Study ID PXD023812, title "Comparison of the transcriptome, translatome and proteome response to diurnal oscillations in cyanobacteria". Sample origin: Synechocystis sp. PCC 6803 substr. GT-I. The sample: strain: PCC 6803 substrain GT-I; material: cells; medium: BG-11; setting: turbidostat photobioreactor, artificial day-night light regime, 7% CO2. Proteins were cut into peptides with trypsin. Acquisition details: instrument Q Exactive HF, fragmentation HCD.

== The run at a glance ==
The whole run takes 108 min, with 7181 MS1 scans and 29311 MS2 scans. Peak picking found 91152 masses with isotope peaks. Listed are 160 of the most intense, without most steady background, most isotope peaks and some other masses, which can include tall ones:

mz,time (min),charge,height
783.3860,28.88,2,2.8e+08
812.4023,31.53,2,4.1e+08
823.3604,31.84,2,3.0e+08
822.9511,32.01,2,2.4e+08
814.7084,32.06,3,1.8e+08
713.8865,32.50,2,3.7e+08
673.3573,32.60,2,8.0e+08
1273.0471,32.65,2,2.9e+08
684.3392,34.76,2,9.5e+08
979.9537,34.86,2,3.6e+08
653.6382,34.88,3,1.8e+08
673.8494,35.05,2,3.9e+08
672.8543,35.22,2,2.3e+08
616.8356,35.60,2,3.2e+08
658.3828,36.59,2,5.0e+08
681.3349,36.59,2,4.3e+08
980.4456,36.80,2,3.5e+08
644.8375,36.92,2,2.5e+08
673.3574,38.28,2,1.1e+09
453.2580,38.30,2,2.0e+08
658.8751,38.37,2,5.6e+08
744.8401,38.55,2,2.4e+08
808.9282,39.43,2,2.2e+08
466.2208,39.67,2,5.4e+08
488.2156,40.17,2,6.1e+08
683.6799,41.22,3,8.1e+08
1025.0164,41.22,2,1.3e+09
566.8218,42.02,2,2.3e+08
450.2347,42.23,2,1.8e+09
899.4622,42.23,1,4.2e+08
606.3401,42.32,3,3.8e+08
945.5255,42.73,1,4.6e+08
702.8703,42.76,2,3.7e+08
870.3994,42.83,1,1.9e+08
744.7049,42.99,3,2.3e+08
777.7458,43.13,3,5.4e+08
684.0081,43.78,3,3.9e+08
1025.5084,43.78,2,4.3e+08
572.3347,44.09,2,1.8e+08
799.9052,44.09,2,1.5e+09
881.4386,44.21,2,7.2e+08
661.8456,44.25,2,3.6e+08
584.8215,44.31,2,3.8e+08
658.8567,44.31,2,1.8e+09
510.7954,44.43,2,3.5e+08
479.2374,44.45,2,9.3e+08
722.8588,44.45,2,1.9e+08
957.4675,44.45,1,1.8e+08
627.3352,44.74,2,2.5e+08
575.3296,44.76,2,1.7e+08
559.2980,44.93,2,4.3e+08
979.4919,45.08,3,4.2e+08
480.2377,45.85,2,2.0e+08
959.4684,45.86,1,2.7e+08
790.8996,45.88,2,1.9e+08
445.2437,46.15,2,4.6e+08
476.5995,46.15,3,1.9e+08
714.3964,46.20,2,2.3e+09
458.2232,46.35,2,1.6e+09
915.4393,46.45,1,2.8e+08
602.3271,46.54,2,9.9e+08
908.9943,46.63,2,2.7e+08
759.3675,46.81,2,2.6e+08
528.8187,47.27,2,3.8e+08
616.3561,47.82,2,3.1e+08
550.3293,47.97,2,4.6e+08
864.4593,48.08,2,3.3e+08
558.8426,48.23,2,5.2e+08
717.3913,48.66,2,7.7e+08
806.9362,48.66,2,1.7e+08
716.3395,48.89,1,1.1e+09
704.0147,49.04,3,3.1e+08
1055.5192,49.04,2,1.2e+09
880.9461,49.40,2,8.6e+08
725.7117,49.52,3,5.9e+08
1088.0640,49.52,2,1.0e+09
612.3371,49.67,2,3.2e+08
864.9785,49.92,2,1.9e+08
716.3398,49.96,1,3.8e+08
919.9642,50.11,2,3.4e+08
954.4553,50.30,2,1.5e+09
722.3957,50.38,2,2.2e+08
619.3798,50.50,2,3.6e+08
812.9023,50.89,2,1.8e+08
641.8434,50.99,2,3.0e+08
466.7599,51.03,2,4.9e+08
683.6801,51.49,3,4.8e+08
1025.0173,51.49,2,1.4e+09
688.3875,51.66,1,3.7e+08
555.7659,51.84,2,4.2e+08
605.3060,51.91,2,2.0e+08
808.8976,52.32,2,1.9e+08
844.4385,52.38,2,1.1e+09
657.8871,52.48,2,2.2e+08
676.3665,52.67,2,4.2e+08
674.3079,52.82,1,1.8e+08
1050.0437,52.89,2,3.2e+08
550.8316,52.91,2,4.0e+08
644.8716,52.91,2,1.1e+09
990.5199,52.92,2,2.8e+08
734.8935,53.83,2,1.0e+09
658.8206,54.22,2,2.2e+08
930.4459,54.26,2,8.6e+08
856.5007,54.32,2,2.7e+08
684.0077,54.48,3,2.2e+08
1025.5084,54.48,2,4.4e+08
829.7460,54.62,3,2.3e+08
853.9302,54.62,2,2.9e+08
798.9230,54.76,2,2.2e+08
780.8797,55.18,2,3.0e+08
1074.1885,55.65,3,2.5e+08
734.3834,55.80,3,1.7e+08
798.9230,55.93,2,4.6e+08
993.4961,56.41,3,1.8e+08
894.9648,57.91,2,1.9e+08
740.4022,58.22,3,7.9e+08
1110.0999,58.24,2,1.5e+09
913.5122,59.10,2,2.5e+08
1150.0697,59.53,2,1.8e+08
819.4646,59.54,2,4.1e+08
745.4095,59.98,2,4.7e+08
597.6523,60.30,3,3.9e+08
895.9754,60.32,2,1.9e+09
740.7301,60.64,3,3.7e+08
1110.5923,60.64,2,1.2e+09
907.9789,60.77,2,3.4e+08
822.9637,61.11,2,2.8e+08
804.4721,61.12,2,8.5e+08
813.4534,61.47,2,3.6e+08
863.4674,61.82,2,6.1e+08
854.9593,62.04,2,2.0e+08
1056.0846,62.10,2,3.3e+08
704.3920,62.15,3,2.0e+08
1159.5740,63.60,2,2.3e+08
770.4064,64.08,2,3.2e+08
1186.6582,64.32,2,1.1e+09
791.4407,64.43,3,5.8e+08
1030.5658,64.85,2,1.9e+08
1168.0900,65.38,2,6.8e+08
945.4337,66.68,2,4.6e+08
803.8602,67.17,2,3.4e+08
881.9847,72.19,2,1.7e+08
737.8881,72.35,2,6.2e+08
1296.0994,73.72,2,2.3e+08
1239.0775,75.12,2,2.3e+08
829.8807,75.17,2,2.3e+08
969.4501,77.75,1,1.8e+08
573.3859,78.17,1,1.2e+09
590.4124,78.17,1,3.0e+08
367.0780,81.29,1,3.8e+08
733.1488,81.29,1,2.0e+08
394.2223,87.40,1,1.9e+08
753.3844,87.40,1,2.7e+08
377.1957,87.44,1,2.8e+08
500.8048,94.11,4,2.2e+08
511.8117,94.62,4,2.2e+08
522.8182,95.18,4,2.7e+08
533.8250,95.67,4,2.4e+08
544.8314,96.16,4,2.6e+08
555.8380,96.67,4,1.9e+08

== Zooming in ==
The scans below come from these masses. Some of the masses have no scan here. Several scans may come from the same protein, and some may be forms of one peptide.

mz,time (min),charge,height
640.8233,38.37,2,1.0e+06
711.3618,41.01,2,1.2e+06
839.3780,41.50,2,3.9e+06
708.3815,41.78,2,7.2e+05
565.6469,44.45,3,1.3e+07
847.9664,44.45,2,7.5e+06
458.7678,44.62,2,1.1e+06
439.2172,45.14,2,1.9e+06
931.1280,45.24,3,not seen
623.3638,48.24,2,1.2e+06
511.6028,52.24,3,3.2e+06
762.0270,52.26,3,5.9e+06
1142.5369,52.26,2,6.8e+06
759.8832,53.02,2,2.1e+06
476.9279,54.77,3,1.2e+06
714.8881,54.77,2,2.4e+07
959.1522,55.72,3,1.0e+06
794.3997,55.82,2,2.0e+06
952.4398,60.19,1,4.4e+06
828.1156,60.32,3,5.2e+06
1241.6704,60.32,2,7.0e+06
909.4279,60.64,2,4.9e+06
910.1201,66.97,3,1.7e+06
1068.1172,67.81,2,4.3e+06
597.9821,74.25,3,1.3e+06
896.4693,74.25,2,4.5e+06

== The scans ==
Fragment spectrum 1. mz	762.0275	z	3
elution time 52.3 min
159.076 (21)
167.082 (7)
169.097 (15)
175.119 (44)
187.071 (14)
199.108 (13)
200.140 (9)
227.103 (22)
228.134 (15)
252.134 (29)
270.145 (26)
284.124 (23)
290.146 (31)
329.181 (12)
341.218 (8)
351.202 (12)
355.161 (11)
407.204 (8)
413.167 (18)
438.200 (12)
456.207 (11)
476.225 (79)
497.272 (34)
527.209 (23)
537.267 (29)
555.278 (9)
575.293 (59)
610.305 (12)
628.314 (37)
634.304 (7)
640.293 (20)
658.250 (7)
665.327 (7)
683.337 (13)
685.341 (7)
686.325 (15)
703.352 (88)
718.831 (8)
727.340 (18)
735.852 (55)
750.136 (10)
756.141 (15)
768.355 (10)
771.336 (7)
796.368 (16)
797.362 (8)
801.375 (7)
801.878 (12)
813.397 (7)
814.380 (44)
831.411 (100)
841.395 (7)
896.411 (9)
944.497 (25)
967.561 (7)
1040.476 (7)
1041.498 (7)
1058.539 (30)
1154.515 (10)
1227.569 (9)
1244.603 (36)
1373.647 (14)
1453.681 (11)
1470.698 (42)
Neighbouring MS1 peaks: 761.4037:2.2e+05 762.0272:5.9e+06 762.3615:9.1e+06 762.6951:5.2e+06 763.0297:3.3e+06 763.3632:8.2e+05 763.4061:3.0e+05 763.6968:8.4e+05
Interpretation: DAPATVQMPEGENLQQVWDR, secure, 99%
Ion assignments:
m/z 831.411: y6
m/z 703.352: y5
m/z 476.225: y3
m/z 575.293: y4
m/z 735.852: y12++
m/z 175.119: y1
m/z 814.380: b8
m/z 1470.698: y12
m/z 628.314: PATVQM internal
m/z 1244.603: y10
m/z 497.272: PATVQ internal
m/z 290.146: y2
m/z 1058.539: y8
m/z 537.267: b6-H2O
m/z 252.134: PAT-H2O internal
m/z 270.145: PAT internal
m/z 944.497: y7
m/z 284.124: b3
m/z 527.209: PEGEN internal
m/z 227.103: PE internal
m/z 159.076: a2
m/z 640.293: PEGENL internal
m/z 413.167: PEGE internal
m/z 727.340: y12-NH3++
m/z 796.368: b8-H2O
m/z 169.097: AP internal
m/z 228.134: VQ internal
m/z 686.325: y5-NH3
m/z 187.071: b2
m/z 1373.647: y11
m/z 199.108: PE-CO internal
m/z 683.337: b7
m/z 438.200: b5-H2O
m/z 329.181: TVQ internal
m/z 801.878: y13++ isotope
m/z 355.161: b4
m/z 456.207: b5
m/z 200.140: VQ-CO internal
m/z 555.278: b6
m/z 1227.569: y10-NH3
m/z 407.204: y6-H2O++
m/z 685.341: y5-H2O
m/z 1040.476: b10
m/z 665.327: b7-H2O
m/z 813.397: y6-H2O
m/z 801.375: y13++

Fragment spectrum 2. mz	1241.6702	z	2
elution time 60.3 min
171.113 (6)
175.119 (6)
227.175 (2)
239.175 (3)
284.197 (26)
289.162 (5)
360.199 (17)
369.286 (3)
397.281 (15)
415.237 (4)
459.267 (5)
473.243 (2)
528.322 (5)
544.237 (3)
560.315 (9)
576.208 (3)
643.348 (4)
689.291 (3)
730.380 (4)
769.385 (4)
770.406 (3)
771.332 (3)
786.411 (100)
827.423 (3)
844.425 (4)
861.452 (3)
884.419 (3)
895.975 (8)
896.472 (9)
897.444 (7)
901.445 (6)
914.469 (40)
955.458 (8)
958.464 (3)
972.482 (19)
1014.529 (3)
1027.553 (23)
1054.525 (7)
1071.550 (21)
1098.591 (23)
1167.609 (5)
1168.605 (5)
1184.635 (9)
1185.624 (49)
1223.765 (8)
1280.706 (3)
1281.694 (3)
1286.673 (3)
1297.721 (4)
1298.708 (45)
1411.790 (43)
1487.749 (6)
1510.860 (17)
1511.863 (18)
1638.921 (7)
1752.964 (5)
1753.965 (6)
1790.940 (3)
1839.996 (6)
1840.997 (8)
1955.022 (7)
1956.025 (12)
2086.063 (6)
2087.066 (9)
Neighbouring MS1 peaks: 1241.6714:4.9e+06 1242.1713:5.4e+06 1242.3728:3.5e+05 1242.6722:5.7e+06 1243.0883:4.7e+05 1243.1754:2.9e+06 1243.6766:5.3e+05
Interpretation: AVIIMDSNQVILSAIQPETVANR, secure, 99%
Ion assignments:
m/z 786.411: y7
m/z 1185.624: y11
m/z 1298.708: y12
m/z 1411.790: y13
m/z 914.469: y8
m/z 284.197: b3
m/z 1098.591: y10
m/z 1027.553: y9
m/z 1071.550: b10
m/z 972.482: b9
m/z 1511.863: y14 isotope
m/z 360.199: y3
m/z 1510.860: y14
m/z 397.281: b4
m/z 1956.025: y18 isotope
m/z 1184.635: b11
m/z 560.315: y5
m/z 2087.066: y19 isotope
m/z 1840.997: y17 isotope
m/z 955.458: b9-NH3
m/z 1955.022: y18
m/z 1054.525: b10-NH3
m/z 897.444: y8-NH3
m/z 1638.921: y15
m/z 1839.996: y17
m/z 1753.965: y16 isotope
m/z 175.119: y1
m/z 171.113: b2
m/z 2086.063: y19
m/z 289.162: y2
m/z 459.267: y4
m/z 1752.964: y16
m/z 1168.605: y11-NH3
m/z 528.322: b5
m/z 1167.609: b11-NH3
m/z 643.348: b6
m/z 844.425: b8
m/z 730.380: b7
m/z 769.385: y7-NH3
m/z 1297.721: b12
m/z 369.286: a4
m/z 473.243: IIMD internal
m/z 227.175: II internal

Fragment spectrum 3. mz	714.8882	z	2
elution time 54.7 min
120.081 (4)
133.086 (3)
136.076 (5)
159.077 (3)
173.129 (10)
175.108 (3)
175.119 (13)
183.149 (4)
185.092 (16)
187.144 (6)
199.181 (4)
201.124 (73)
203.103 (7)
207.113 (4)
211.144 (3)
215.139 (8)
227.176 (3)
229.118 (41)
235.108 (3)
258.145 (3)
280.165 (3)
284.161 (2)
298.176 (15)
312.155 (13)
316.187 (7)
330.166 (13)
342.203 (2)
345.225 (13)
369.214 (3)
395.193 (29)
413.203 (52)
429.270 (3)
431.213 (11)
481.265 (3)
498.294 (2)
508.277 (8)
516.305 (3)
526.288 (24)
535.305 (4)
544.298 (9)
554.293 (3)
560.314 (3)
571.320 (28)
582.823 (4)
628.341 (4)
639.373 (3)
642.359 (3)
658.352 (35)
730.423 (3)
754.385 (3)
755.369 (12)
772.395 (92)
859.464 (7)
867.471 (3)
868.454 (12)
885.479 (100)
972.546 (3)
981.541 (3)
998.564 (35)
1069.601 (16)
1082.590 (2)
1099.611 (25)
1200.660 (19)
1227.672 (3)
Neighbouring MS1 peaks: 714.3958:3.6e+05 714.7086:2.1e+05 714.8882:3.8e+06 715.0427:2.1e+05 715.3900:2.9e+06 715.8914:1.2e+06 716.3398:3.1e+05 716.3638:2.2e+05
Interpretation: DITTLLNSPEGLR, secure, 99%
Ion assignments:
m/z 885.479: y8
m/z 772.395: y7
m/z 201.124: a2
m/z 413.203: b4-H2O
m/z 229.118: b2
m/z 998.564: y9
m/z 658.352: y6
m/z 571.320: y5
m/z 1099.611: y10
m/z 526.288: b5-H2O
m/z 1200.660: y11
m/z 185.092: SP internal
m/z 298.176: ITT-H2O internal
m/z 345.225: y3
m/z 312.155: b3-H2O
m/z 330.166: b3
m/z 175.119: y1
m/z 755.369: y7-NH3
m/z 868.454: y8-NH3
m/z 431.213: b4
m/z 544.298: b5
m/z 215.139: IT internal
m/z 203.103: TT internal
m/z 316.187: ITT internal
m/z 187.144: IT-CO internal
m/z 199.181: LL-CO internal
m/z 175.108: TT-CO internal
m/z 516.305: a5
m/z 981.541: y9-NH3
m/z 867.471: y8-H2O
m/z 554.293: y5-NH3
m/z 429.270: ITTL internal
m/z 639.373: b6-H2O
m/z 227.176: LL internal
m/z 1082.590: y10-NH3

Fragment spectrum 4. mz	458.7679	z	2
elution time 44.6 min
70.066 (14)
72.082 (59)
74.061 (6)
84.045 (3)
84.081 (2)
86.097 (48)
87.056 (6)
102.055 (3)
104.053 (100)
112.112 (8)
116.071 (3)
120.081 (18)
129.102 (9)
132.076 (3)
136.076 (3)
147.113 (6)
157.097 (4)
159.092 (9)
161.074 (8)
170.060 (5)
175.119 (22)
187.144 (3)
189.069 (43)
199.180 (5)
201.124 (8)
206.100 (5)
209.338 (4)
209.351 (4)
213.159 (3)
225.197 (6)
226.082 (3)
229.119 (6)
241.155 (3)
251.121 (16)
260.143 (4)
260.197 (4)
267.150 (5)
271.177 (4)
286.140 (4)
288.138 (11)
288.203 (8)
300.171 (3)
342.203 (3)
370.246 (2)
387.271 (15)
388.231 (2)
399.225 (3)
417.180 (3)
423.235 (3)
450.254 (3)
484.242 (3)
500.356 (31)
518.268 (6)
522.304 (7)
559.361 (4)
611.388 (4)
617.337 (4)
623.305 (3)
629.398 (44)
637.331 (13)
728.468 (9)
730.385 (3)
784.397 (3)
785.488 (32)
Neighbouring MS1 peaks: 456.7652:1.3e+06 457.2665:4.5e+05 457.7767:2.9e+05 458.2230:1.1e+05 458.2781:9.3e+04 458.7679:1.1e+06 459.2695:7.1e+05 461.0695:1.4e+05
Interpretation: MGVELVLR, secure, 99%
Ion assignments:
m/z 104.053: immonium M
m/z 72.082: immonium V
m/z 86.097: immonium L/I
m/z 629.398: y5
m/z 189.069: b2
m/z 785.488: y7
m/z 500.356: y4
m/z 175.119: y1
m/z 387.271: y3
m/z 288.138: b3
m/z 728.468: y6
m/z 129.102: GV-CO internal
m/z 161.074: a2
m/z 288.203: y2
m/z 201.124: VE-CO internal
m/z 229.119: VE internal
m/z 157.097: GV internal
m/z 286.140: GVE internal
m/z 271.177: y2-NH3
m/z 611.388: y5-H2O
m/z 260.143: a3
m/z 342.203: VEL internal
m/z 213.159: LV internal
m/z 417.180: b4
m/z 450.254: p-NH3++
m/z 102.055: immonium E
m/z 84.045: immonium E-H2O
m/z 399.225: GVEL internal
m/z 370.246: y3-NH3

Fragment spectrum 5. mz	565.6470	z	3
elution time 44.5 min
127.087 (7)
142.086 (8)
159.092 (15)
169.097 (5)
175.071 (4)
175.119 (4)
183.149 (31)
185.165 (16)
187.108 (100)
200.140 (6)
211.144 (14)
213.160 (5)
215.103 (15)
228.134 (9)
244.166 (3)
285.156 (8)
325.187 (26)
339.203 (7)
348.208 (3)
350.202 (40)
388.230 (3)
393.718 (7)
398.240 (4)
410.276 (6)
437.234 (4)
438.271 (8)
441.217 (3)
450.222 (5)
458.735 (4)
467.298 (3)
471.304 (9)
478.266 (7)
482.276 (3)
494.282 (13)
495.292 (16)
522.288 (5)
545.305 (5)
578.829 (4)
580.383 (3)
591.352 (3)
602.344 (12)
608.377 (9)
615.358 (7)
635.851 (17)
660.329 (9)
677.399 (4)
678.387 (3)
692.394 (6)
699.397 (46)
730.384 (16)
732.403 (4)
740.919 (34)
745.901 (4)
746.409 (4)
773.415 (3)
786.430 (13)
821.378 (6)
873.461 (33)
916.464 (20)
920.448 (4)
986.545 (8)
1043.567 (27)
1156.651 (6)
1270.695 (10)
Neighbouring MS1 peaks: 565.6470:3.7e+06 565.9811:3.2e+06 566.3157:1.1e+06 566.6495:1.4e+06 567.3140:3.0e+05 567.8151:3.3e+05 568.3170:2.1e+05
Interpretation: DVPINLGISSPMARPK, secure, 99%
Ion assignments:
m/z 187.108: a2
m/z 699.397: y6
m/z 350.202: y6++
m/z 740.919: y14++
m/z 873.461: y8
m/z 183.149: PI-CO internal
m/z 1043.567: y10
m/z 325.187: PIN internal
m/z 635.851: y12++
m/z 495.292: PINLG internal
m/z 215.103: b2
m/z 211.144: PI internal
m/z 786.430: y7
m/z 494.282: y14+++
m/z 602.344: y5
m/z 1270.695: y12
m/z 471.304: y4
m/z 228.134: IN internal
m/z 608.377: PINLGI internal
m/z 438.271: PINL internal
m/z 285.156: NLG internal
m/z 986.545: y9
m/z 393.718: y7++
m/z 692.394: y13++
m/z 1156.651: y11
m/z 200.140: IN-CO internal
m/z 522.288: y10++
m/z 437.234: y8++
m/z 578.829: y11++
m/z 398.240: INLG internal
m/z 175.071: SS internal
m/z 732.403: y14-NH3++
m/z 244.166: y2

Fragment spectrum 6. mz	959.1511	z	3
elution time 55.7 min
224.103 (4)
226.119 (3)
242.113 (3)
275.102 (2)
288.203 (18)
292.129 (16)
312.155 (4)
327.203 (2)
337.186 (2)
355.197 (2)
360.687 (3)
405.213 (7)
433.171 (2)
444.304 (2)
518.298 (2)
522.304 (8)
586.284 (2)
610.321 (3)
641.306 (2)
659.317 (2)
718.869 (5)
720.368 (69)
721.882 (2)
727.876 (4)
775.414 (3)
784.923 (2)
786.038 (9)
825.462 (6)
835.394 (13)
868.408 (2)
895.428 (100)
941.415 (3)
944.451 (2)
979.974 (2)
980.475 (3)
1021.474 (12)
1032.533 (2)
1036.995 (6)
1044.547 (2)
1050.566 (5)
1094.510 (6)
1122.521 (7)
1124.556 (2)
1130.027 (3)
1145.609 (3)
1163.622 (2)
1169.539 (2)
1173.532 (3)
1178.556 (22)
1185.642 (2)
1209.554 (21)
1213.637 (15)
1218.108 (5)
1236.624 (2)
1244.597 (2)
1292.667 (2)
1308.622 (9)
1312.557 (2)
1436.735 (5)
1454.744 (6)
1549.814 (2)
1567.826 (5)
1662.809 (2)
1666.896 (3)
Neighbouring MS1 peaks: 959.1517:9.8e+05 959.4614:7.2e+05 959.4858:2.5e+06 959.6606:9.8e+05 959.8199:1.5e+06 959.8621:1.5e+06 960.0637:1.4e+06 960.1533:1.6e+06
Interpretation: YQLLVAHPQYPGSIVSTWDPGYDIR, secure, 99%
Ion assignments:
m/z 720.368: y6
m/z 1209.554: y10
m/z 288.203: y2
m/z 292.129: b2
m/z 1213.637: b10
m/z 835.394: y7
m/z 1021.474: y8
m/z 1308.622: y11
m/z 1122.521: y9
m/z 405.213: b3
m/z 1454.744: b13
m/z 825.462: b7
m/z 1436.735: b13-H2O
m/z 1567.826: b14
m/z 718.869: b13-H2O++
m/z 1050.566: b9
m/z 727.876: b13++
m/z 224.103: PGS-H2O internal
m/z 226.119: PQ internal
m/z 1666.896: b15
m/z 775.414: b14-H2O++
m/z 242.113: PGS internal
m/z 360.687: y6++
m/z 275.102: b2-NH3
m/z 1292.667: y23++
m/z 1662.809: y15
m/z 1185.642: a10
m/z 433.171: DPGY internal
m/z 355.197: PGSI internal
m/z 518.298: b4
m/z 1549.814: b14-H2O

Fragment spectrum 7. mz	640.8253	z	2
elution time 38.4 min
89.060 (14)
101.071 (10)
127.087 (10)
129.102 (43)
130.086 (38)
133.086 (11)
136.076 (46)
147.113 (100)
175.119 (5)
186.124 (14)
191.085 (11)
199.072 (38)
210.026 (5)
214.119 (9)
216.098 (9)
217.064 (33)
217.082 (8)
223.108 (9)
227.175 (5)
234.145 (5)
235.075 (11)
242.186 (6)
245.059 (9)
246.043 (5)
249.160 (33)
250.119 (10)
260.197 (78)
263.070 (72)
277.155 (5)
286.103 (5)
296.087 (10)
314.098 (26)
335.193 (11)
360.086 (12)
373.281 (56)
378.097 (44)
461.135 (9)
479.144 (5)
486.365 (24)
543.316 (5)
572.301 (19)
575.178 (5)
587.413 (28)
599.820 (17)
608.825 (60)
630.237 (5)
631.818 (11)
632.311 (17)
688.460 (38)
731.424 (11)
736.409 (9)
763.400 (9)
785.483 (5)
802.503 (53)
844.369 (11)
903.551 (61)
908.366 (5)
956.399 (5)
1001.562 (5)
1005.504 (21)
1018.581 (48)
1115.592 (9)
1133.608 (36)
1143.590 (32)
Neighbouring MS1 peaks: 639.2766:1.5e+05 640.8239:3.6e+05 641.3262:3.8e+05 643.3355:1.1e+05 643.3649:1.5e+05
Interpretation: M[Oxidation]DDTNTTLLLK, secure, 99%
Ion assignments:
m/z 147.113: y1
m/z 260.197: y2
m/z 263.070: b2
m/z 903.551: y8
m/z 608.825: p-CH4SO++
m/z 373.281: y3
m/z 802.503: y7
m/z 1018.581: y9
m/z 378.097: b3
m/z 129.102: y1-H2O
m/z 199.072: b2-CH4SO
m/z 130.086: y1-NH3
m/z 688.460: y6
m/z 1133.608: y10
m/z 587.413: y5
m/z 314.098: b3-CH4SO
m/z 486.365: y4
m/z 632.311: p-NH3++
m/z 360.086: b3-H2O
m/z 235.075: a2
m/z 631.818: p-H2O++
m/z 844.369: b8-CH4SO
m/z 216.098: TN internal
m/z 1115.592: y10-H2O
m/z 245.059: b2-H2O
m/z 461.135: b4-H2O
m/z 217.082: DT internal
m/z 242.186: y2-H2O
m/z 575.178: b5-H2O
m/z 785.483: y7-NH3
m/z 227.175: LL internal
m/z 479.144: b4
m/z 630.237: b6-CH4SO
m/z 908.366: b8

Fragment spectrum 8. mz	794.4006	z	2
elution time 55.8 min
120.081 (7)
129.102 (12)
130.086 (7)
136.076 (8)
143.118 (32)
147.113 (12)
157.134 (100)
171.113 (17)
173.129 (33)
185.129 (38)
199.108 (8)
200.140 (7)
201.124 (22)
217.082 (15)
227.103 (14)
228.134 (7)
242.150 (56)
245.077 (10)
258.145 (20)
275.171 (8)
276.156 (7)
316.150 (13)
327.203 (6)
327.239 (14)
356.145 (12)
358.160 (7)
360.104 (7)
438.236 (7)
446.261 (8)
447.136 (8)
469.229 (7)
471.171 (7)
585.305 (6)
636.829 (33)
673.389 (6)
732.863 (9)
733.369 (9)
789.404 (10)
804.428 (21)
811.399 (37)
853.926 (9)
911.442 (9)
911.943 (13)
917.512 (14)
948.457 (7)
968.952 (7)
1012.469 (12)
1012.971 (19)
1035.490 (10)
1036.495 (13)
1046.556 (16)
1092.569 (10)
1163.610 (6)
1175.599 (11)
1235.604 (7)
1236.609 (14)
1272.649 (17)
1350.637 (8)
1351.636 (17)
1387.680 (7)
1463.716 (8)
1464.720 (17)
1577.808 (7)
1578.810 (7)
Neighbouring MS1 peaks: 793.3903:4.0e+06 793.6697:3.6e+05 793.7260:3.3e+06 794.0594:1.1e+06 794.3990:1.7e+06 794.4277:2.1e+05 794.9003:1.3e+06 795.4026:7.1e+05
Interpretation: SLDPEEIMQVAVEK, secure, 99%
Ion assignments:
m/z 636.829: y11++
m/z 173.129: a2
m/z 201.124: b2
m/z 804.428: y7
m/z 258.145: y2-H2O
m/z 1272.649: y11
m/z 1046.556: y9
m/z 917.512: y8
m/z 316.150: b3
m/z 147.113: y1
m/z 356.145: PEE internal
m/z 129.102: y1-H2O
m/z 1175.599: y10
m/z 446.261: y4
m/z 471.171: DPEE internal
m/z 1387.680: y12
m/z 469.229: PEEI internal
m/z 130.086: y1-NH3
m/z 276.156: y2
m/z 673.389: y6

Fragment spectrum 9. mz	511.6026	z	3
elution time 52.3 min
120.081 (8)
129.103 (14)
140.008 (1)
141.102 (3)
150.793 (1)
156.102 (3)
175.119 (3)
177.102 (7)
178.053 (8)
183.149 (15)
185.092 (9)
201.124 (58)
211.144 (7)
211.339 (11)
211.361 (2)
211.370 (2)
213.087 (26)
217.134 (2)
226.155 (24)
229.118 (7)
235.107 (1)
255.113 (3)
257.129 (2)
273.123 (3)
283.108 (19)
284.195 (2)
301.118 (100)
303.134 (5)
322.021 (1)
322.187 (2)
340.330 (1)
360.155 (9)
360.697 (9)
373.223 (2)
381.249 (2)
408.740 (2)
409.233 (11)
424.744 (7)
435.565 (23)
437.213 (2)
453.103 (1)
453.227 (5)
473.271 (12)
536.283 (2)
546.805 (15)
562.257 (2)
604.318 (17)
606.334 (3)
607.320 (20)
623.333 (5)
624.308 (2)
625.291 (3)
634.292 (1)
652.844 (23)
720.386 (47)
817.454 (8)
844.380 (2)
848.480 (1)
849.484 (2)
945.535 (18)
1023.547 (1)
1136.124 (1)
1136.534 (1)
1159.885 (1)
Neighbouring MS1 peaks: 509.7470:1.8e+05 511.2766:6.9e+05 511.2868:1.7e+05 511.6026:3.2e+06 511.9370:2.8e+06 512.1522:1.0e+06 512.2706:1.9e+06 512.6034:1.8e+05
Interpretation: DIPDFPKPGIMFR, secure, 99%
Ion assignments:
m/z 201.124: a2
m/z 720.386: y6
m/z 435.565: y11+++
m/z 652.844: y11++
m/z 945.535: y8
m/z 604.318: y10++
m/z 546.805: y9++
m/z 473.271: y8++
m/z 360.155: PDF internal
m/z 360.697: y6++
m/z 120.081: immonium F
m/z 229.118: b2
m/z 424.744: y7++
m/z 623.333: y5
m/z 453.227: y3
m/z 175.119: y1
m/z 373.223: FPK internal
m/z 322.187: y2
m/z 848.480: y7

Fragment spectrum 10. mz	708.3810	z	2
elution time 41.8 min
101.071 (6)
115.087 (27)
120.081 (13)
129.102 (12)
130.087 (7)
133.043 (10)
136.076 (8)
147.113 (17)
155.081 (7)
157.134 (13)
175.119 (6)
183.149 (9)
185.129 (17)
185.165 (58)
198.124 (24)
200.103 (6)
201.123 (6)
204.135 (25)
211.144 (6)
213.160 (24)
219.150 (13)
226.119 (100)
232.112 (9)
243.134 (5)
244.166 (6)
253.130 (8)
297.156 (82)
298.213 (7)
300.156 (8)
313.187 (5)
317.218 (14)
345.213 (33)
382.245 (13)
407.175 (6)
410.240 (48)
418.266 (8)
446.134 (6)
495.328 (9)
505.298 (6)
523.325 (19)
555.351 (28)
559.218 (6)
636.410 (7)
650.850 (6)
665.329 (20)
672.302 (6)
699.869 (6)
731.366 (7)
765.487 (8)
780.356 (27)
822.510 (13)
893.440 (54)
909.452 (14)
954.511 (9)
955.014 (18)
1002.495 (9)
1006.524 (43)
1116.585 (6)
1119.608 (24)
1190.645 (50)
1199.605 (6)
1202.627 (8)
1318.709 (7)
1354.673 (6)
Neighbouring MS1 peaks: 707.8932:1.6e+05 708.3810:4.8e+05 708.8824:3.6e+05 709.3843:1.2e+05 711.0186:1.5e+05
Interpretation: PQALIIDC[Carbamidomethyl]STIGK, secure, 99%
Ion assignments:
m/z 226.119: b2
m/z 297.156: b3
m/z 893.440: y8
m/z 1190.645: y11
m/z 410.240: b4
m/z 1006.524: y9
m/z 780.356: y7
m/z 204.135: y2
m/z 198.124: a2
m/z 1119.608: y10
m/z 665.329: y6
m/z 523.325: b5
m/z 147.113: y1
m/z 185.129: AL internal
m/z 317.218: y3
m/z 157.134: AL-CO internal
m/z 382.245: a4
m/z 129.102: y1-H2O
m/z 133.043: immonium C(cam)
m/z 495.328: a5
m/z 418.266: y4
m/z 636.410: b6
m/z 298.213: ALI internal
m/z 1318.709: y12
m/z 130.087: y1-NH3
m/z 699.869: p-NH3++
m/z 650.850: y12-H2O++
m/z 200.103: QA internal
m/z 101.071: immonium Q
m/z 505.298: y5
m/z 313.187: QAL internal

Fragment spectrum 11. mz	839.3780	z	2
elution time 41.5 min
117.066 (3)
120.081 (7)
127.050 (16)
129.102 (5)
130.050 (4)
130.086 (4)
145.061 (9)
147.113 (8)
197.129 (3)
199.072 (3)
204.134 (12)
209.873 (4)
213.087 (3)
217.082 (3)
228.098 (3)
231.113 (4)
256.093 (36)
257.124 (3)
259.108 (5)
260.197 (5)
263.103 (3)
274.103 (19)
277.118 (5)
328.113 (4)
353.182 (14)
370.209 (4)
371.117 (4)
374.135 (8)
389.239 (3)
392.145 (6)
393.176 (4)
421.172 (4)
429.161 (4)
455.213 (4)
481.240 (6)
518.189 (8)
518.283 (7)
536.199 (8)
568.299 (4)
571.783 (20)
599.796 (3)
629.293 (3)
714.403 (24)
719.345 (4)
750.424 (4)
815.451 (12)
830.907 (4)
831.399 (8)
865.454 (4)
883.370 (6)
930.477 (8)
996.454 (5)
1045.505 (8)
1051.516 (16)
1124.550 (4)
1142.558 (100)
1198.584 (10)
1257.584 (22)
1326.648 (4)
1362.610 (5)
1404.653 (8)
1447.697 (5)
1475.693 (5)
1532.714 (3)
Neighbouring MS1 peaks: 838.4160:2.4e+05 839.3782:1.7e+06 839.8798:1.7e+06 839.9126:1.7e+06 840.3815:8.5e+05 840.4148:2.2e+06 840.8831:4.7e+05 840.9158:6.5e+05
Interpretation: GSEFDPDDTPVEEIK, secure, 99%
Ion assignments:
m/z 1142.558: y10
m/z 256.093: b3-H2O
m/z 714.403: y6
m/z 1257.584: y11
m/z 571.783: y10++
m/z 274.103: b3
m/z 127.050: b2-H2O
m/z 815.451: y7
m/z 145.061: b2
m/z 374.135: EFD-H2O internal
m/z 930.477: y8
m/z 518.189: b5-H2O
m/z 536.199: b5
m/z 1045.505: y9
m/z 147.113: y1
m/z 1404.653: y12
m/z 120.081: immonium F
m/z 518.283: y4
m/z 392.145: EFD internal
m/z 129.102: y1-H2O
m/z 260.197: y2
m/z 277.118: EF internal
m/z 259.108: EF-H2O internal
m/z 455.213: PVEE internal
m/z 1124.550: y10-H2O
m/z 429.161: PDDT internal
m/z 393.176: a4
m/z 421.172: b4
m/z 328.113: DPD internal
m/z 130.086: y1-NH3
m/z 568.299: PVEEI internal
m/z 263.103: FD internal
m/z 199.072: SE-H2O internal
m/z 197.129: PV internal
m/z 217.082: SE internal
m/z 629.293: y11++
m/z 117.066: a2
m/z 389.239: y3
m/z 213.087: DP internal

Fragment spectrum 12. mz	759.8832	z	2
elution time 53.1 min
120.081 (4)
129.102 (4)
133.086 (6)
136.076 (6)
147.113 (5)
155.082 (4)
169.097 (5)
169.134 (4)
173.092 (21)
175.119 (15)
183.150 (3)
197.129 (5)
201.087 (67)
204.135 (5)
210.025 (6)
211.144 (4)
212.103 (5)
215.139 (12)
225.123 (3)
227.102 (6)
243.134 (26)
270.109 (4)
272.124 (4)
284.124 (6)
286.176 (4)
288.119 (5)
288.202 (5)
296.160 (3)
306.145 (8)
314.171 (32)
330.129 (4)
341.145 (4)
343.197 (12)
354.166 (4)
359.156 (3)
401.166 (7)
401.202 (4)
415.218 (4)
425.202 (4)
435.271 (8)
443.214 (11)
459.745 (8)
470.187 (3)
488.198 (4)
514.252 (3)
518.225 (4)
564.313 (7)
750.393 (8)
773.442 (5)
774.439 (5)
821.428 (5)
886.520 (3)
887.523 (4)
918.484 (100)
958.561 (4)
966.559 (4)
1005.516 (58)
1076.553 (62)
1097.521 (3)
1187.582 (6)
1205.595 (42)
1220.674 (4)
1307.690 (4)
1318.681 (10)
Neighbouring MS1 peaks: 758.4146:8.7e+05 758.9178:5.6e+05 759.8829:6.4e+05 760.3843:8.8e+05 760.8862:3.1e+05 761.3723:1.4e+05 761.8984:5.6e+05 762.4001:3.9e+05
Interpretation: AEIEASPAWEFIR, secure, 99%
Ion assignments:
m/z 918.484: y7
m/z 201.087: b2
m/z 1076.553: y9
m/z 1005.516: y8
m/z 1205.595: y10
m/z 314.171: b3
m/z 243.134: EI internal
m/z 173.092: a2
m/z 175.119: y1
m/z 215.139: EI-CO internal
m/z 443.214: b4
m/z 1318.681: y11
m/z 459.745: y7++
m/z 750.393: y5
m/z 435.271: y3
m/z 564.313: y4
m/z 1187.582: y10-H2O
m/z 288.119: EAS internal
m/z 288.202: y2
m/z 821.428: y6
m/z 169.097: PA internal
m/z 270.109: EAS-H2O internal
m/z 286.176: a3
m/z 120.081: immonium F
m/z 425.202: b4-H2O
m/z 415.218: a4
m/z 401.202: IEAS internal
m/z 225.123: EI-H2O internal
m/z 514.252: b5
m/z 296.160: b3-H2O

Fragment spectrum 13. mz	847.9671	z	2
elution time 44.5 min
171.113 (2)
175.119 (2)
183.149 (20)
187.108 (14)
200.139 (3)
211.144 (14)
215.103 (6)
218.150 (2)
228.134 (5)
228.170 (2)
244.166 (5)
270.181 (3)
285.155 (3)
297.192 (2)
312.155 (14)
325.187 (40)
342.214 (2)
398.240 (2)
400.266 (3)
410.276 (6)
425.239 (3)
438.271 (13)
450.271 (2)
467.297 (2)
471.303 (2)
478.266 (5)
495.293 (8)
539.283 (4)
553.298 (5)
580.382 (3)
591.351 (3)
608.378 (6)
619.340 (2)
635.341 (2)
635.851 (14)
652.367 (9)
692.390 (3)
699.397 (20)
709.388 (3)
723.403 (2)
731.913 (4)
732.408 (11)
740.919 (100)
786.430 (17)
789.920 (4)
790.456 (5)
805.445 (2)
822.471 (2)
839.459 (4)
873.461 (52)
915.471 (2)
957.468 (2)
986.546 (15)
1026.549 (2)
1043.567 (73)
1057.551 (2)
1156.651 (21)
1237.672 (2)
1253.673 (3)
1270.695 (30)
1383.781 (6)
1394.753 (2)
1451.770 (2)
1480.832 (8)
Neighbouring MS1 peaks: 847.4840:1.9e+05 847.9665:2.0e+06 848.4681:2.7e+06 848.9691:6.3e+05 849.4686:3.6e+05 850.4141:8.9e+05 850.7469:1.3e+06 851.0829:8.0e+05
Same neutral mass as scan 5, in a different charge state and at about the same time. Shared peaks include scan 5's y8, y9, y10, y11, y12, y12++, y13++ and y14++.
Interpretation: DVPINLGISSPMARPK, secure, 99%
Ion assignments:
m/z 740.919: y14++
m/z 1043.567: y10
m/z 873.461: y8
m/z 325.187: PIN internal
m/z 1270.695: y12
m/z 1156.651: y11
m/z 183.149: PI-CO internal
m/z 699.397: y6
m/z 786.430: y7
m/z 986.546: y9
m/z 312.155: b3
m/z 211.144: PI internal
m/z 635.851: y12++
m/z 187.108: a2
m/z 438.271: PINL internal
m/z 732.408: y14-NH3++
m/z 652.367: b6
m/z 495.293: PINLG internal
m/z 1480.832: y14
m/z 215.103: b2
m/z 608.378: PINLGI internal
m/z 1383.781: y13
m/z 244.166: y2
m/z 790.456: y15++
m/z 228.134: IN internal
m/z 539.283: b5
m/z 839.459: p-NH3++
m/z 731.913: y14-H2O++
m/z 285.155: NLG internal
m/z 1253.673: y12-NH3
m/z 709.388: b7
m/z 425.239: b4
m/z 400.266: y3
m/z 200.139: IN-CO internal
m/z 692.390: y13++
m/z 471.303: y4
m/z 635.341: b6-NH3
m/z 398.240: INLG internal
m/z 171.113: LG internal
m/z 1026.549: y10-NH3
m/z 805.445: b8-NH3
m/z 822.471: b8
m/z 1451.770: b14

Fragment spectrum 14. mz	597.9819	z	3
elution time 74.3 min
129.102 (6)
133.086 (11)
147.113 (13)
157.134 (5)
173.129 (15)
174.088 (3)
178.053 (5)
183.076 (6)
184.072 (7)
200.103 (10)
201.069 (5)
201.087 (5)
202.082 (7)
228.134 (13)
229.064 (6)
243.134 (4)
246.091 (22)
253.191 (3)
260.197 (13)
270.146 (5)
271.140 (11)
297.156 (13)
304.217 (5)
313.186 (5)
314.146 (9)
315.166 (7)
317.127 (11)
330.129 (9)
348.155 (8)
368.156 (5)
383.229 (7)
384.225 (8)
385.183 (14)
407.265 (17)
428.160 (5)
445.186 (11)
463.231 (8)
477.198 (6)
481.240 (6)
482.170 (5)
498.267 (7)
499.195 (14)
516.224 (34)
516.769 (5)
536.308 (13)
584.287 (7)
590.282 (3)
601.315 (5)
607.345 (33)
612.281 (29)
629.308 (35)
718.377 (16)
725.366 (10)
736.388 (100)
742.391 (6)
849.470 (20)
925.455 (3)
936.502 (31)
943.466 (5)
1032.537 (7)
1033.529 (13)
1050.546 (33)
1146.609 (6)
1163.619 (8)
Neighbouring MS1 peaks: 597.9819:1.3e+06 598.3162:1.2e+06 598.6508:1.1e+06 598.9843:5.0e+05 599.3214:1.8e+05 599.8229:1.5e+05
Interpretation: MNAQAIINSIEAEFLK, secure, 98%
Ion assignments:
m/z 736.388: y6
m/z 629.308: b6
m/z 516.224: b5
m/z 1050.546: y9
m/z 607.345: y5
m/z 936.502: y8
m/z 612.281: b6-NH3
m/z 246.091: b2
m/z 849.470: y7
m/z 407.265: y3
m/z 718.377: y6-H2O
m/z 385.183: NAQA internal
m/z 499.195: b5-NH3
m/z 228.134: IN internal
m/z 147.113: y1
m/z 260.197: y2
m/z 536.308: y4
m/z 297.156: INS-H2O internal
m/z 271.140: AQA internal
m/z 445.186: b4
m/z 317.127: b3
m/z 200.103: AQ internal
m/z 725.366: b7-NH3
m/z 314.146: NAQ internal
m/z 330.129: EAE internal
m/z 1163.619: y10
m/z 348.155: AEF internal
m/z 384.225: AQAI internal
m/z 202.082: NS internal
m/z 184.072: NS-H2O internal
m/z 315.166: INS internal
m/z 1032.537: y9-H2O
m/z 742.391: b7
m/z 477.198: EAEF internal
m/z 229.064: b2-NH3
m/z 183.076: EA-H2O internal
m/z 1146.609: y10-NH3
m/z 129.102: y1-H2O
m/z 943.466: b9
m/z 201.087: EA internal
m/z 601.315: a6
m/z 313.186: QAI internal
m/z 428.160: b4-NH3
m/z 516.769: y9-H2O++
m/z 243.134: IE internal
m/z 174.088: NS-CO internal
m/z 925.455: b9-H2O

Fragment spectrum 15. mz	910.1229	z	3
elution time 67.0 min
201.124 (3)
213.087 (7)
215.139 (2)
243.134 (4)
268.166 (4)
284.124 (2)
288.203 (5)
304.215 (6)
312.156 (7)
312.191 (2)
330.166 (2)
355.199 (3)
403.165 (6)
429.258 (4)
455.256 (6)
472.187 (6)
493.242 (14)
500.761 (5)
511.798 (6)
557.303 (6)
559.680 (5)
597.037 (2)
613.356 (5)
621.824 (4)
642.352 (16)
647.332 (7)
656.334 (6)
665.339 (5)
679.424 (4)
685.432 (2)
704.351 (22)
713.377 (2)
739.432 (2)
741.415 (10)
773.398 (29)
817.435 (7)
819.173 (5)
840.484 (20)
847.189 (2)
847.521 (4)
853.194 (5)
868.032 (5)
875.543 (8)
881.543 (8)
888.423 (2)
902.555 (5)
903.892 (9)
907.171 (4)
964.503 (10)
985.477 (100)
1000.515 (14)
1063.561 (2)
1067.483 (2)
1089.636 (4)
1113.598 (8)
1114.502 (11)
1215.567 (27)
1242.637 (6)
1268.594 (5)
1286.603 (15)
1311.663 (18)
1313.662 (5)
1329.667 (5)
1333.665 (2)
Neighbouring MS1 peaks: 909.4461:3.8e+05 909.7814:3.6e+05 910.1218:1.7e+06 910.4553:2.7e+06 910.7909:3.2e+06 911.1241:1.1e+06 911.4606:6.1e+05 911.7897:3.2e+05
Interpretation: TPLSTIQVC[Carbamidomethyl]LESLATEPDMPQELR, probable, 95%
Ion assignments:
m/z 985.477: y8
m/z 773.398: y6
m/z 1215.567: y10
m/z 840.484: b8
m/z 1311.663: b12-H2O
m/z 642.352: y5
m/z 1286.603: y11
m/z 493.242: y8++
m/z 1000.515: b9
m/z 741.415: b7
m/z 1113.598: b10
m/z 312.156: LES-H2O internal
m/z 213.087: PD internal
m/z 403.165: C[Carbamidomethyl]LE internal
m/z 472.187: DMPQ internal
m/z 1242.637: b11
m/z 1329.667: b12
m/z 1268.594: y11-H2O
m/z 288.203: y2
m/z 613.356: b6
m/z 243.134: LE internal
m/z 201.124: LS internal
m/z 888.423: y7
m/z 312.191: b3
m/z 330.166: LES internal
m/z 215.139: TI internal

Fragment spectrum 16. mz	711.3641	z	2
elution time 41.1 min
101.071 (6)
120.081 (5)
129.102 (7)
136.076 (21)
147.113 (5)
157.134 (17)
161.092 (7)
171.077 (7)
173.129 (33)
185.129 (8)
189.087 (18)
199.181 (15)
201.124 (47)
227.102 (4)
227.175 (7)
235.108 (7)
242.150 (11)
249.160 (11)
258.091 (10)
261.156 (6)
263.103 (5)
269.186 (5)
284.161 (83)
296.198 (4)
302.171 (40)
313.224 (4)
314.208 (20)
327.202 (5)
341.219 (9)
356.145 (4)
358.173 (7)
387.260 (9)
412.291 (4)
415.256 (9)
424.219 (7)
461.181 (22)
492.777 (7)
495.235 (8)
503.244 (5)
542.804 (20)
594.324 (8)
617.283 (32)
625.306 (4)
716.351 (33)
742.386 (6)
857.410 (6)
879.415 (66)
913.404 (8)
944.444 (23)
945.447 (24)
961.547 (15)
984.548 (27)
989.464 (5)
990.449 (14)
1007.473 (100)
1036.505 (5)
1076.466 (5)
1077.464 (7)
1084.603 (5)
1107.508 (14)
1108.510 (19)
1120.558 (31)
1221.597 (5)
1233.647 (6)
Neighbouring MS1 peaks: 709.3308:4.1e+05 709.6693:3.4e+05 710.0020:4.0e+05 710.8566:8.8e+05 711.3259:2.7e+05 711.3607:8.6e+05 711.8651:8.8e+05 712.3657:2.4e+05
Interpretation: TSLIQYVRPC[Carbamidomethyl]NA, secure, 99%
Ion assignments:
m/z 1007.473: y8
m/z 284.161: b3-H2O
m/z 879.415: y7
m/z 201.124: SL internal
m/z 302.171: b3
m/z 716.351: y6
m/z 173.129: SL-CO internal
m/z 617.283: y5
m/z 1120.558: y9
m/z 461.181: y4
m/z 136.076: immonium Y
m/z 314.208: SLI internal
m/z 189.087: b2
m/z 961.547: b8
m/z 199.181: LI-CO internal
m/z 990.449: y8-NH3
m/z 242.150: IQ internal
m/z 258.091: PC[Carbamidomethyl] internal
m/z 415.256: b4
m/z 387.260: a4
m/z 161.092: a2
m/z 171.077: b2-H2O
m/z 227.175: LI internal
m/z 101.071: immonium Q
m/z 1233.647: y10
m/z 296.198: SLI-H2O internal

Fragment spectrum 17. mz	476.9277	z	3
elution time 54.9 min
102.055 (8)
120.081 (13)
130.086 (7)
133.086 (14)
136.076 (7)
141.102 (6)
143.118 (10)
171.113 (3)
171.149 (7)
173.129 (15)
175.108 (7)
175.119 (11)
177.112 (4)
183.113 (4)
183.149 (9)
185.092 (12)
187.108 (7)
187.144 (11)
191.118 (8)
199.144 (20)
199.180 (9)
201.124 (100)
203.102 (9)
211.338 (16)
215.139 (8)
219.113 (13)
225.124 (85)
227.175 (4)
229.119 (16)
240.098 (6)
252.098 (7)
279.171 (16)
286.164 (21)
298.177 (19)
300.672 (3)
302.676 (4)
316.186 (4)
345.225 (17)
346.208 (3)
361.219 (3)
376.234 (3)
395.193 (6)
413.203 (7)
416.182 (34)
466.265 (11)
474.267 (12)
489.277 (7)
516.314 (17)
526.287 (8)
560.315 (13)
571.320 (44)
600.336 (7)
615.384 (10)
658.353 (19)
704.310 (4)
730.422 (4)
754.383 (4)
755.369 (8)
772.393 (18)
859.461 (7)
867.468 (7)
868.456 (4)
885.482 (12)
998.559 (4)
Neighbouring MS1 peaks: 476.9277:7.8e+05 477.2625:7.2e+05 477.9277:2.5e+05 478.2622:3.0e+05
Same neutral mass as scan 3, in a different charge state and at about the same time. Shared peaks include scan 3's b2, y1, y3, y5, y6, y7, y8 and y9.
Interpretation: DITTLLNSPEGLR, secure, 99%
Ion assignments:
m/z 201.124: a2
m/z 571.320: y5
m/z 286.164: y5++
m/z 298.177: ITT-H2O internal
m/z 658.353: y6
m/z 772.393: y7
m/z 345.225: y3
m/z 229.119: b2
m/z 474.267: y4
m/z 885.482: y8
m/z 175.119: y1
m/z 526.287: b5-H2O
m/z 102.055: immonium E
m/z 755.369: y7-NH3
m/z 867.468: y8-H2O
m/z 413.203: b4-H2O
m/z 868.456: y8-NH3
m/z 998.559: y9
m/z 316.186: ITT internal

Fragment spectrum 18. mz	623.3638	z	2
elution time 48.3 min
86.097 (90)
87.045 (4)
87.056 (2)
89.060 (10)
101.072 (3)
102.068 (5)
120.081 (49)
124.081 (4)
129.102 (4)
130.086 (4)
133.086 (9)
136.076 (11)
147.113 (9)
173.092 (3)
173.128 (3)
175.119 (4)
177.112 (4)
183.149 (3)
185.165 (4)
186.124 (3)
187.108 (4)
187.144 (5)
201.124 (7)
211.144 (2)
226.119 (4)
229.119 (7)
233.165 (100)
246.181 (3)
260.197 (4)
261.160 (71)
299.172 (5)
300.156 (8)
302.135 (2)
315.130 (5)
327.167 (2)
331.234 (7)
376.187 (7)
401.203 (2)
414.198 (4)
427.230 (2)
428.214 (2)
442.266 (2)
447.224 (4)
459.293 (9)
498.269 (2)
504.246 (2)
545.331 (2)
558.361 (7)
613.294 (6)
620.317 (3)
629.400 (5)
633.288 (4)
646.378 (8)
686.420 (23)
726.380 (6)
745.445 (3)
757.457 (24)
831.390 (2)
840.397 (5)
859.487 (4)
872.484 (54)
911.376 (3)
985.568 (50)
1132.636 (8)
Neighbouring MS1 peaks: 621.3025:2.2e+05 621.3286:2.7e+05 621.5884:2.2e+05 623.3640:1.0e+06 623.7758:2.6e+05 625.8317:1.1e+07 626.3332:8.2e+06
Interpretation: IFIDAGAVQALK, secure, 99%
Ion assignments:
m/z 233.165: a2
m/z 86.097: immonium L/I
m/z 261.160: b2
m/z 872.484: y9
m/z 985.568: y10
m/z 120.081: immonium F
m/z 757.457: y8
m/z 686.420: y7
m/z 459.293: y4
m/z 147.113: y1
m/z 1132.636: y11
m/z 300.156: IDA internal
m/z 229.119: ID internal
m/z 376.187: FID internal
m/z 558.361: y5
m/z 331.234: y3
m/z 201.124: ID-CO internal
m/z 315.130: DAGA internal
m/z 629.400: y6
m/z 299.172: AVQ internal
m/z 447.224: FIDA internal
m/z 260.197: y2
m/z 129.102: y1-H2O
m/z 130.086: y1-NH3
m/z 101.072: immonium Q
m/z 442.266: y4-NH3

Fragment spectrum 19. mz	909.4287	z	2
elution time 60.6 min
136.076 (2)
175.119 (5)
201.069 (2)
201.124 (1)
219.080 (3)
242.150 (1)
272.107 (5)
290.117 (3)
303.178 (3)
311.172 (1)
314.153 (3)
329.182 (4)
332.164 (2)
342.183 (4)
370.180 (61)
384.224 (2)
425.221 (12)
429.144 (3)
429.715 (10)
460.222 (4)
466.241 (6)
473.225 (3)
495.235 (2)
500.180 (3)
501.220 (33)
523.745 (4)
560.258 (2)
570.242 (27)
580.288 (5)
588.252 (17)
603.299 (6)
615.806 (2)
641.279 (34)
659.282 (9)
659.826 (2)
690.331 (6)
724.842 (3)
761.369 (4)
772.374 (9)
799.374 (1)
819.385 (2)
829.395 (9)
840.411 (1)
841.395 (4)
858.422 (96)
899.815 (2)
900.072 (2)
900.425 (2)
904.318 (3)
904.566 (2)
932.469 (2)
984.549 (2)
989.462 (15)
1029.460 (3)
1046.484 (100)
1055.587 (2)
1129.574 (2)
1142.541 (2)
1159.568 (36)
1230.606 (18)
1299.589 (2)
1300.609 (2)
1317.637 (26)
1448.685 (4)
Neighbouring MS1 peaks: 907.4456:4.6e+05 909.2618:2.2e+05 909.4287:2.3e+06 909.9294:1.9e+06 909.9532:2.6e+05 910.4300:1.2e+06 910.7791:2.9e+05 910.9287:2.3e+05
Interpretation: C[Pyro-carbamidomethyl]LLMSAIGMPASHYQR, favoured, 70%
Ion assignments:
m/z 1046.484: y9
m/z 858.422: y7
m/z 370.180: b3
m/z 1159.568: y10
m/z 641.279: b6-H2O
m/z 501.220: b4
m/z 570.242: b5-H2O
m/z 1317.637: y12
m/z 1230.606: y11
m/z 588.252: b5
m/z 989.462: y8
m/z 829.395: b8
m/z 772.374: b7
m/z 690.331: y5
m/z 466.241: y3
m/z 603.299: y4
m/z 580.288: y10++
m/z 175.119: y1
m/z 272.107: MSA-H2O internal
m/z 1448.685: y13
m/z 523.745: y9++
m/z 841.395: y7-NH3
m/z 342.183: a3
m/z 761.369: y6
m/z 329.182: SAIG internal
m/z 1029.460: y9-NH3
m/z 219.080: MS internal
m/z 724.842: y13++
m/z 303.178: y2
m/z 473.225: a4
m/z 290.117: MSA internal
m/z 314.153: LMS-H2O internal
m/z 136.076: immonium Y
m/z 615.806: y11++
m/z 201.069: MS-H2O internal
m/z 560.258: a5
m/z 495.235: y8++
m/z 900.425: p-H2O++
m/z 1142.541: y10-NH3
m/z 332.164: LMS internal
m/z 1300.609: y12-NH3
m/z 840.411: y7-H2O
m/z 242.150: AIG internal

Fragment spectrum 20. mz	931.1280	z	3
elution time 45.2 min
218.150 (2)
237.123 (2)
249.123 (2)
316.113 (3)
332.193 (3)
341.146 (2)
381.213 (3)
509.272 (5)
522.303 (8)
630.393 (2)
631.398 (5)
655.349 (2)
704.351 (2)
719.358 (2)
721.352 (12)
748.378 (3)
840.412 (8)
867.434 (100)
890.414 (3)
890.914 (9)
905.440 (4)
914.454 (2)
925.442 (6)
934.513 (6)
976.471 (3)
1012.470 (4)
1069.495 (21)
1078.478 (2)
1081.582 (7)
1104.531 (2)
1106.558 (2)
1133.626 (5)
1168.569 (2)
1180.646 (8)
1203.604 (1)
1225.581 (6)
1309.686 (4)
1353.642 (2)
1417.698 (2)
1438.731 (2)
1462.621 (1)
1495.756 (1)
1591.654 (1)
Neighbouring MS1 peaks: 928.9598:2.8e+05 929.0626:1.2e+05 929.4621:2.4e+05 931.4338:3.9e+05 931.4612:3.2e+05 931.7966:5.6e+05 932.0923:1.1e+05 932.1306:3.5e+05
Interpretation: ALLSQGHQVFVEEGAGVGSGFPDGAYAK, secure, 99%
Ion assignments:
m/z 1069.495: y11
m/z 721.352: y7
m/z 1180.646: b11
m/z 1081.582: b10
m/z 1225.581: y13
m/z 925.442: y9
m/z 934.513: b9
m/z 509.272: y5
m/z 1012.470: y10
m/z 1309.686: b12
m/z 748.378: b14++
m/z 381.213: y3
m/z 316.113: EEG internal
m/z 1168.569: y12
m/z 655.349: b12++
m/z 1353.642: y15
m/z 1438.731: b13
m/z 341.146: PDGA internal
m/z 218.150: y2
m/z 1495.756: b14

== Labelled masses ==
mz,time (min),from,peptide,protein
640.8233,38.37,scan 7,M[Oxidation]DDTNTTLLLK,Slr1600 protein (P72985)
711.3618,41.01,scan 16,TSLIQYVRPC[Carbamidomethyl]NA,Slr0658 protein (P74570)
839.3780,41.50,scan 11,GSEFDPDDTPVEEIK,Ssr1114 protein (P74580)
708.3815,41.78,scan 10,PQALIIDC[Carbamidomethyl]STIGK,slr0229
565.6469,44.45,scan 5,DVPINLGISSPMARPK,gpmB
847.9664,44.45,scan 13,DVPINLGISSPMARPK,gpmB
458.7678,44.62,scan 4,MGVELVLR,Slr1600 protein (P72985)
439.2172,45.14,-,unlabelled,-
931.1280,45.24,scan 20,ALLSQGHQVFVEEGAGVGSGFPDGAYAK,Alanine dehydrogenase (P72775)
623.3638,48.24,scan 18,IFIDAGAVQALK,proB
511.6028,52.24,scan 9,DIPDFPKPGIMFR,apt
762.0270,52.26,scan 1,DAPATVQMPEGENLQQVWDR,gpmB
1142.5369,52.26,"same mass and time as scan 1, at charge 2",DAPATVQMPEGENLQQVWDR,gpmB
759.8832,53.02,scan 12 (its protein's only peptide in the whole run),AEIEASPAWEFIR,Sll1355 protein (P73513) (rests on one peptide)
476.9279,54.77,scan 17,DITTLLNSPEGLR,apt
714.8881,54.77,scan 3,DITTLLNSPEGLR,apt
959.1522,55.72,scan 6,YQLLVAHPQYPGSIVSTWDPGYDIR,Slr0658 protein (P74570)
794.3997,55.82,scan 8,SLDPEEIMQVAVEK,histidine kinase (Q55177)
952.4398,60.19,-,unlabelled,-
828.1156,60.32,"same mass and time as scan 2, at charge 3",AVIIMDSNQVILSAIQPETVANR,ssl2874
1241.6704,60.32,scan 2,AVIIMDSNQVILSAIQPETVANR,ssl2874
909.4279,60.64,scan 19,C[Pyro-carbamidomethyl]LLMSAIGMPASHYQR (uncertain),"gpmB, if the peptide is right"
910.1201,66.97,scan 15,TPLSTIQVC[Carbamidomethyl]LESLATEPDMPQELR,histidine kinase (Q55177)
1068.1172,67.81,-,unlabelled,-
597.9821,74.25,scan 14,MNAQAIINSIEAEFLK,rplS
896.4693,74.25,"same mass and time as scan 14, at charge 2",MNAQAIINSIEAEFLK,rplS

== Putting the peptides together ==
- Scans 1, 5 and 13: 2 peptides of Phosphoglycerate mutase (gpmB, P72649). These scans cover residues 174-189 and 239-258 of its 349 residues. Scan 19 may belong here too.
- Scans 3, 9 and 17: 2 peptides of Adenine phosphoribosyltransferase (apt, P73935). These scans cover residues 9-34 of its 172 residues.
- Scans 4 and 7: 2 peptides of Slr1600 protein (slr1600, P72985). These scans cover residues 1-11 and 131-138 of its 149 residues.
- Scans 6 and 16: 2 peptides of Slr0658 protein (slr0658, P74570). These scans cover residues 213-237 and 320-331 of its 331 residues.
- Scans 8 and 15: 2 peptides of histidine kinase (slr0484, Q55177). These scans cover residues 240-253 and 427-450 of its 675 residues.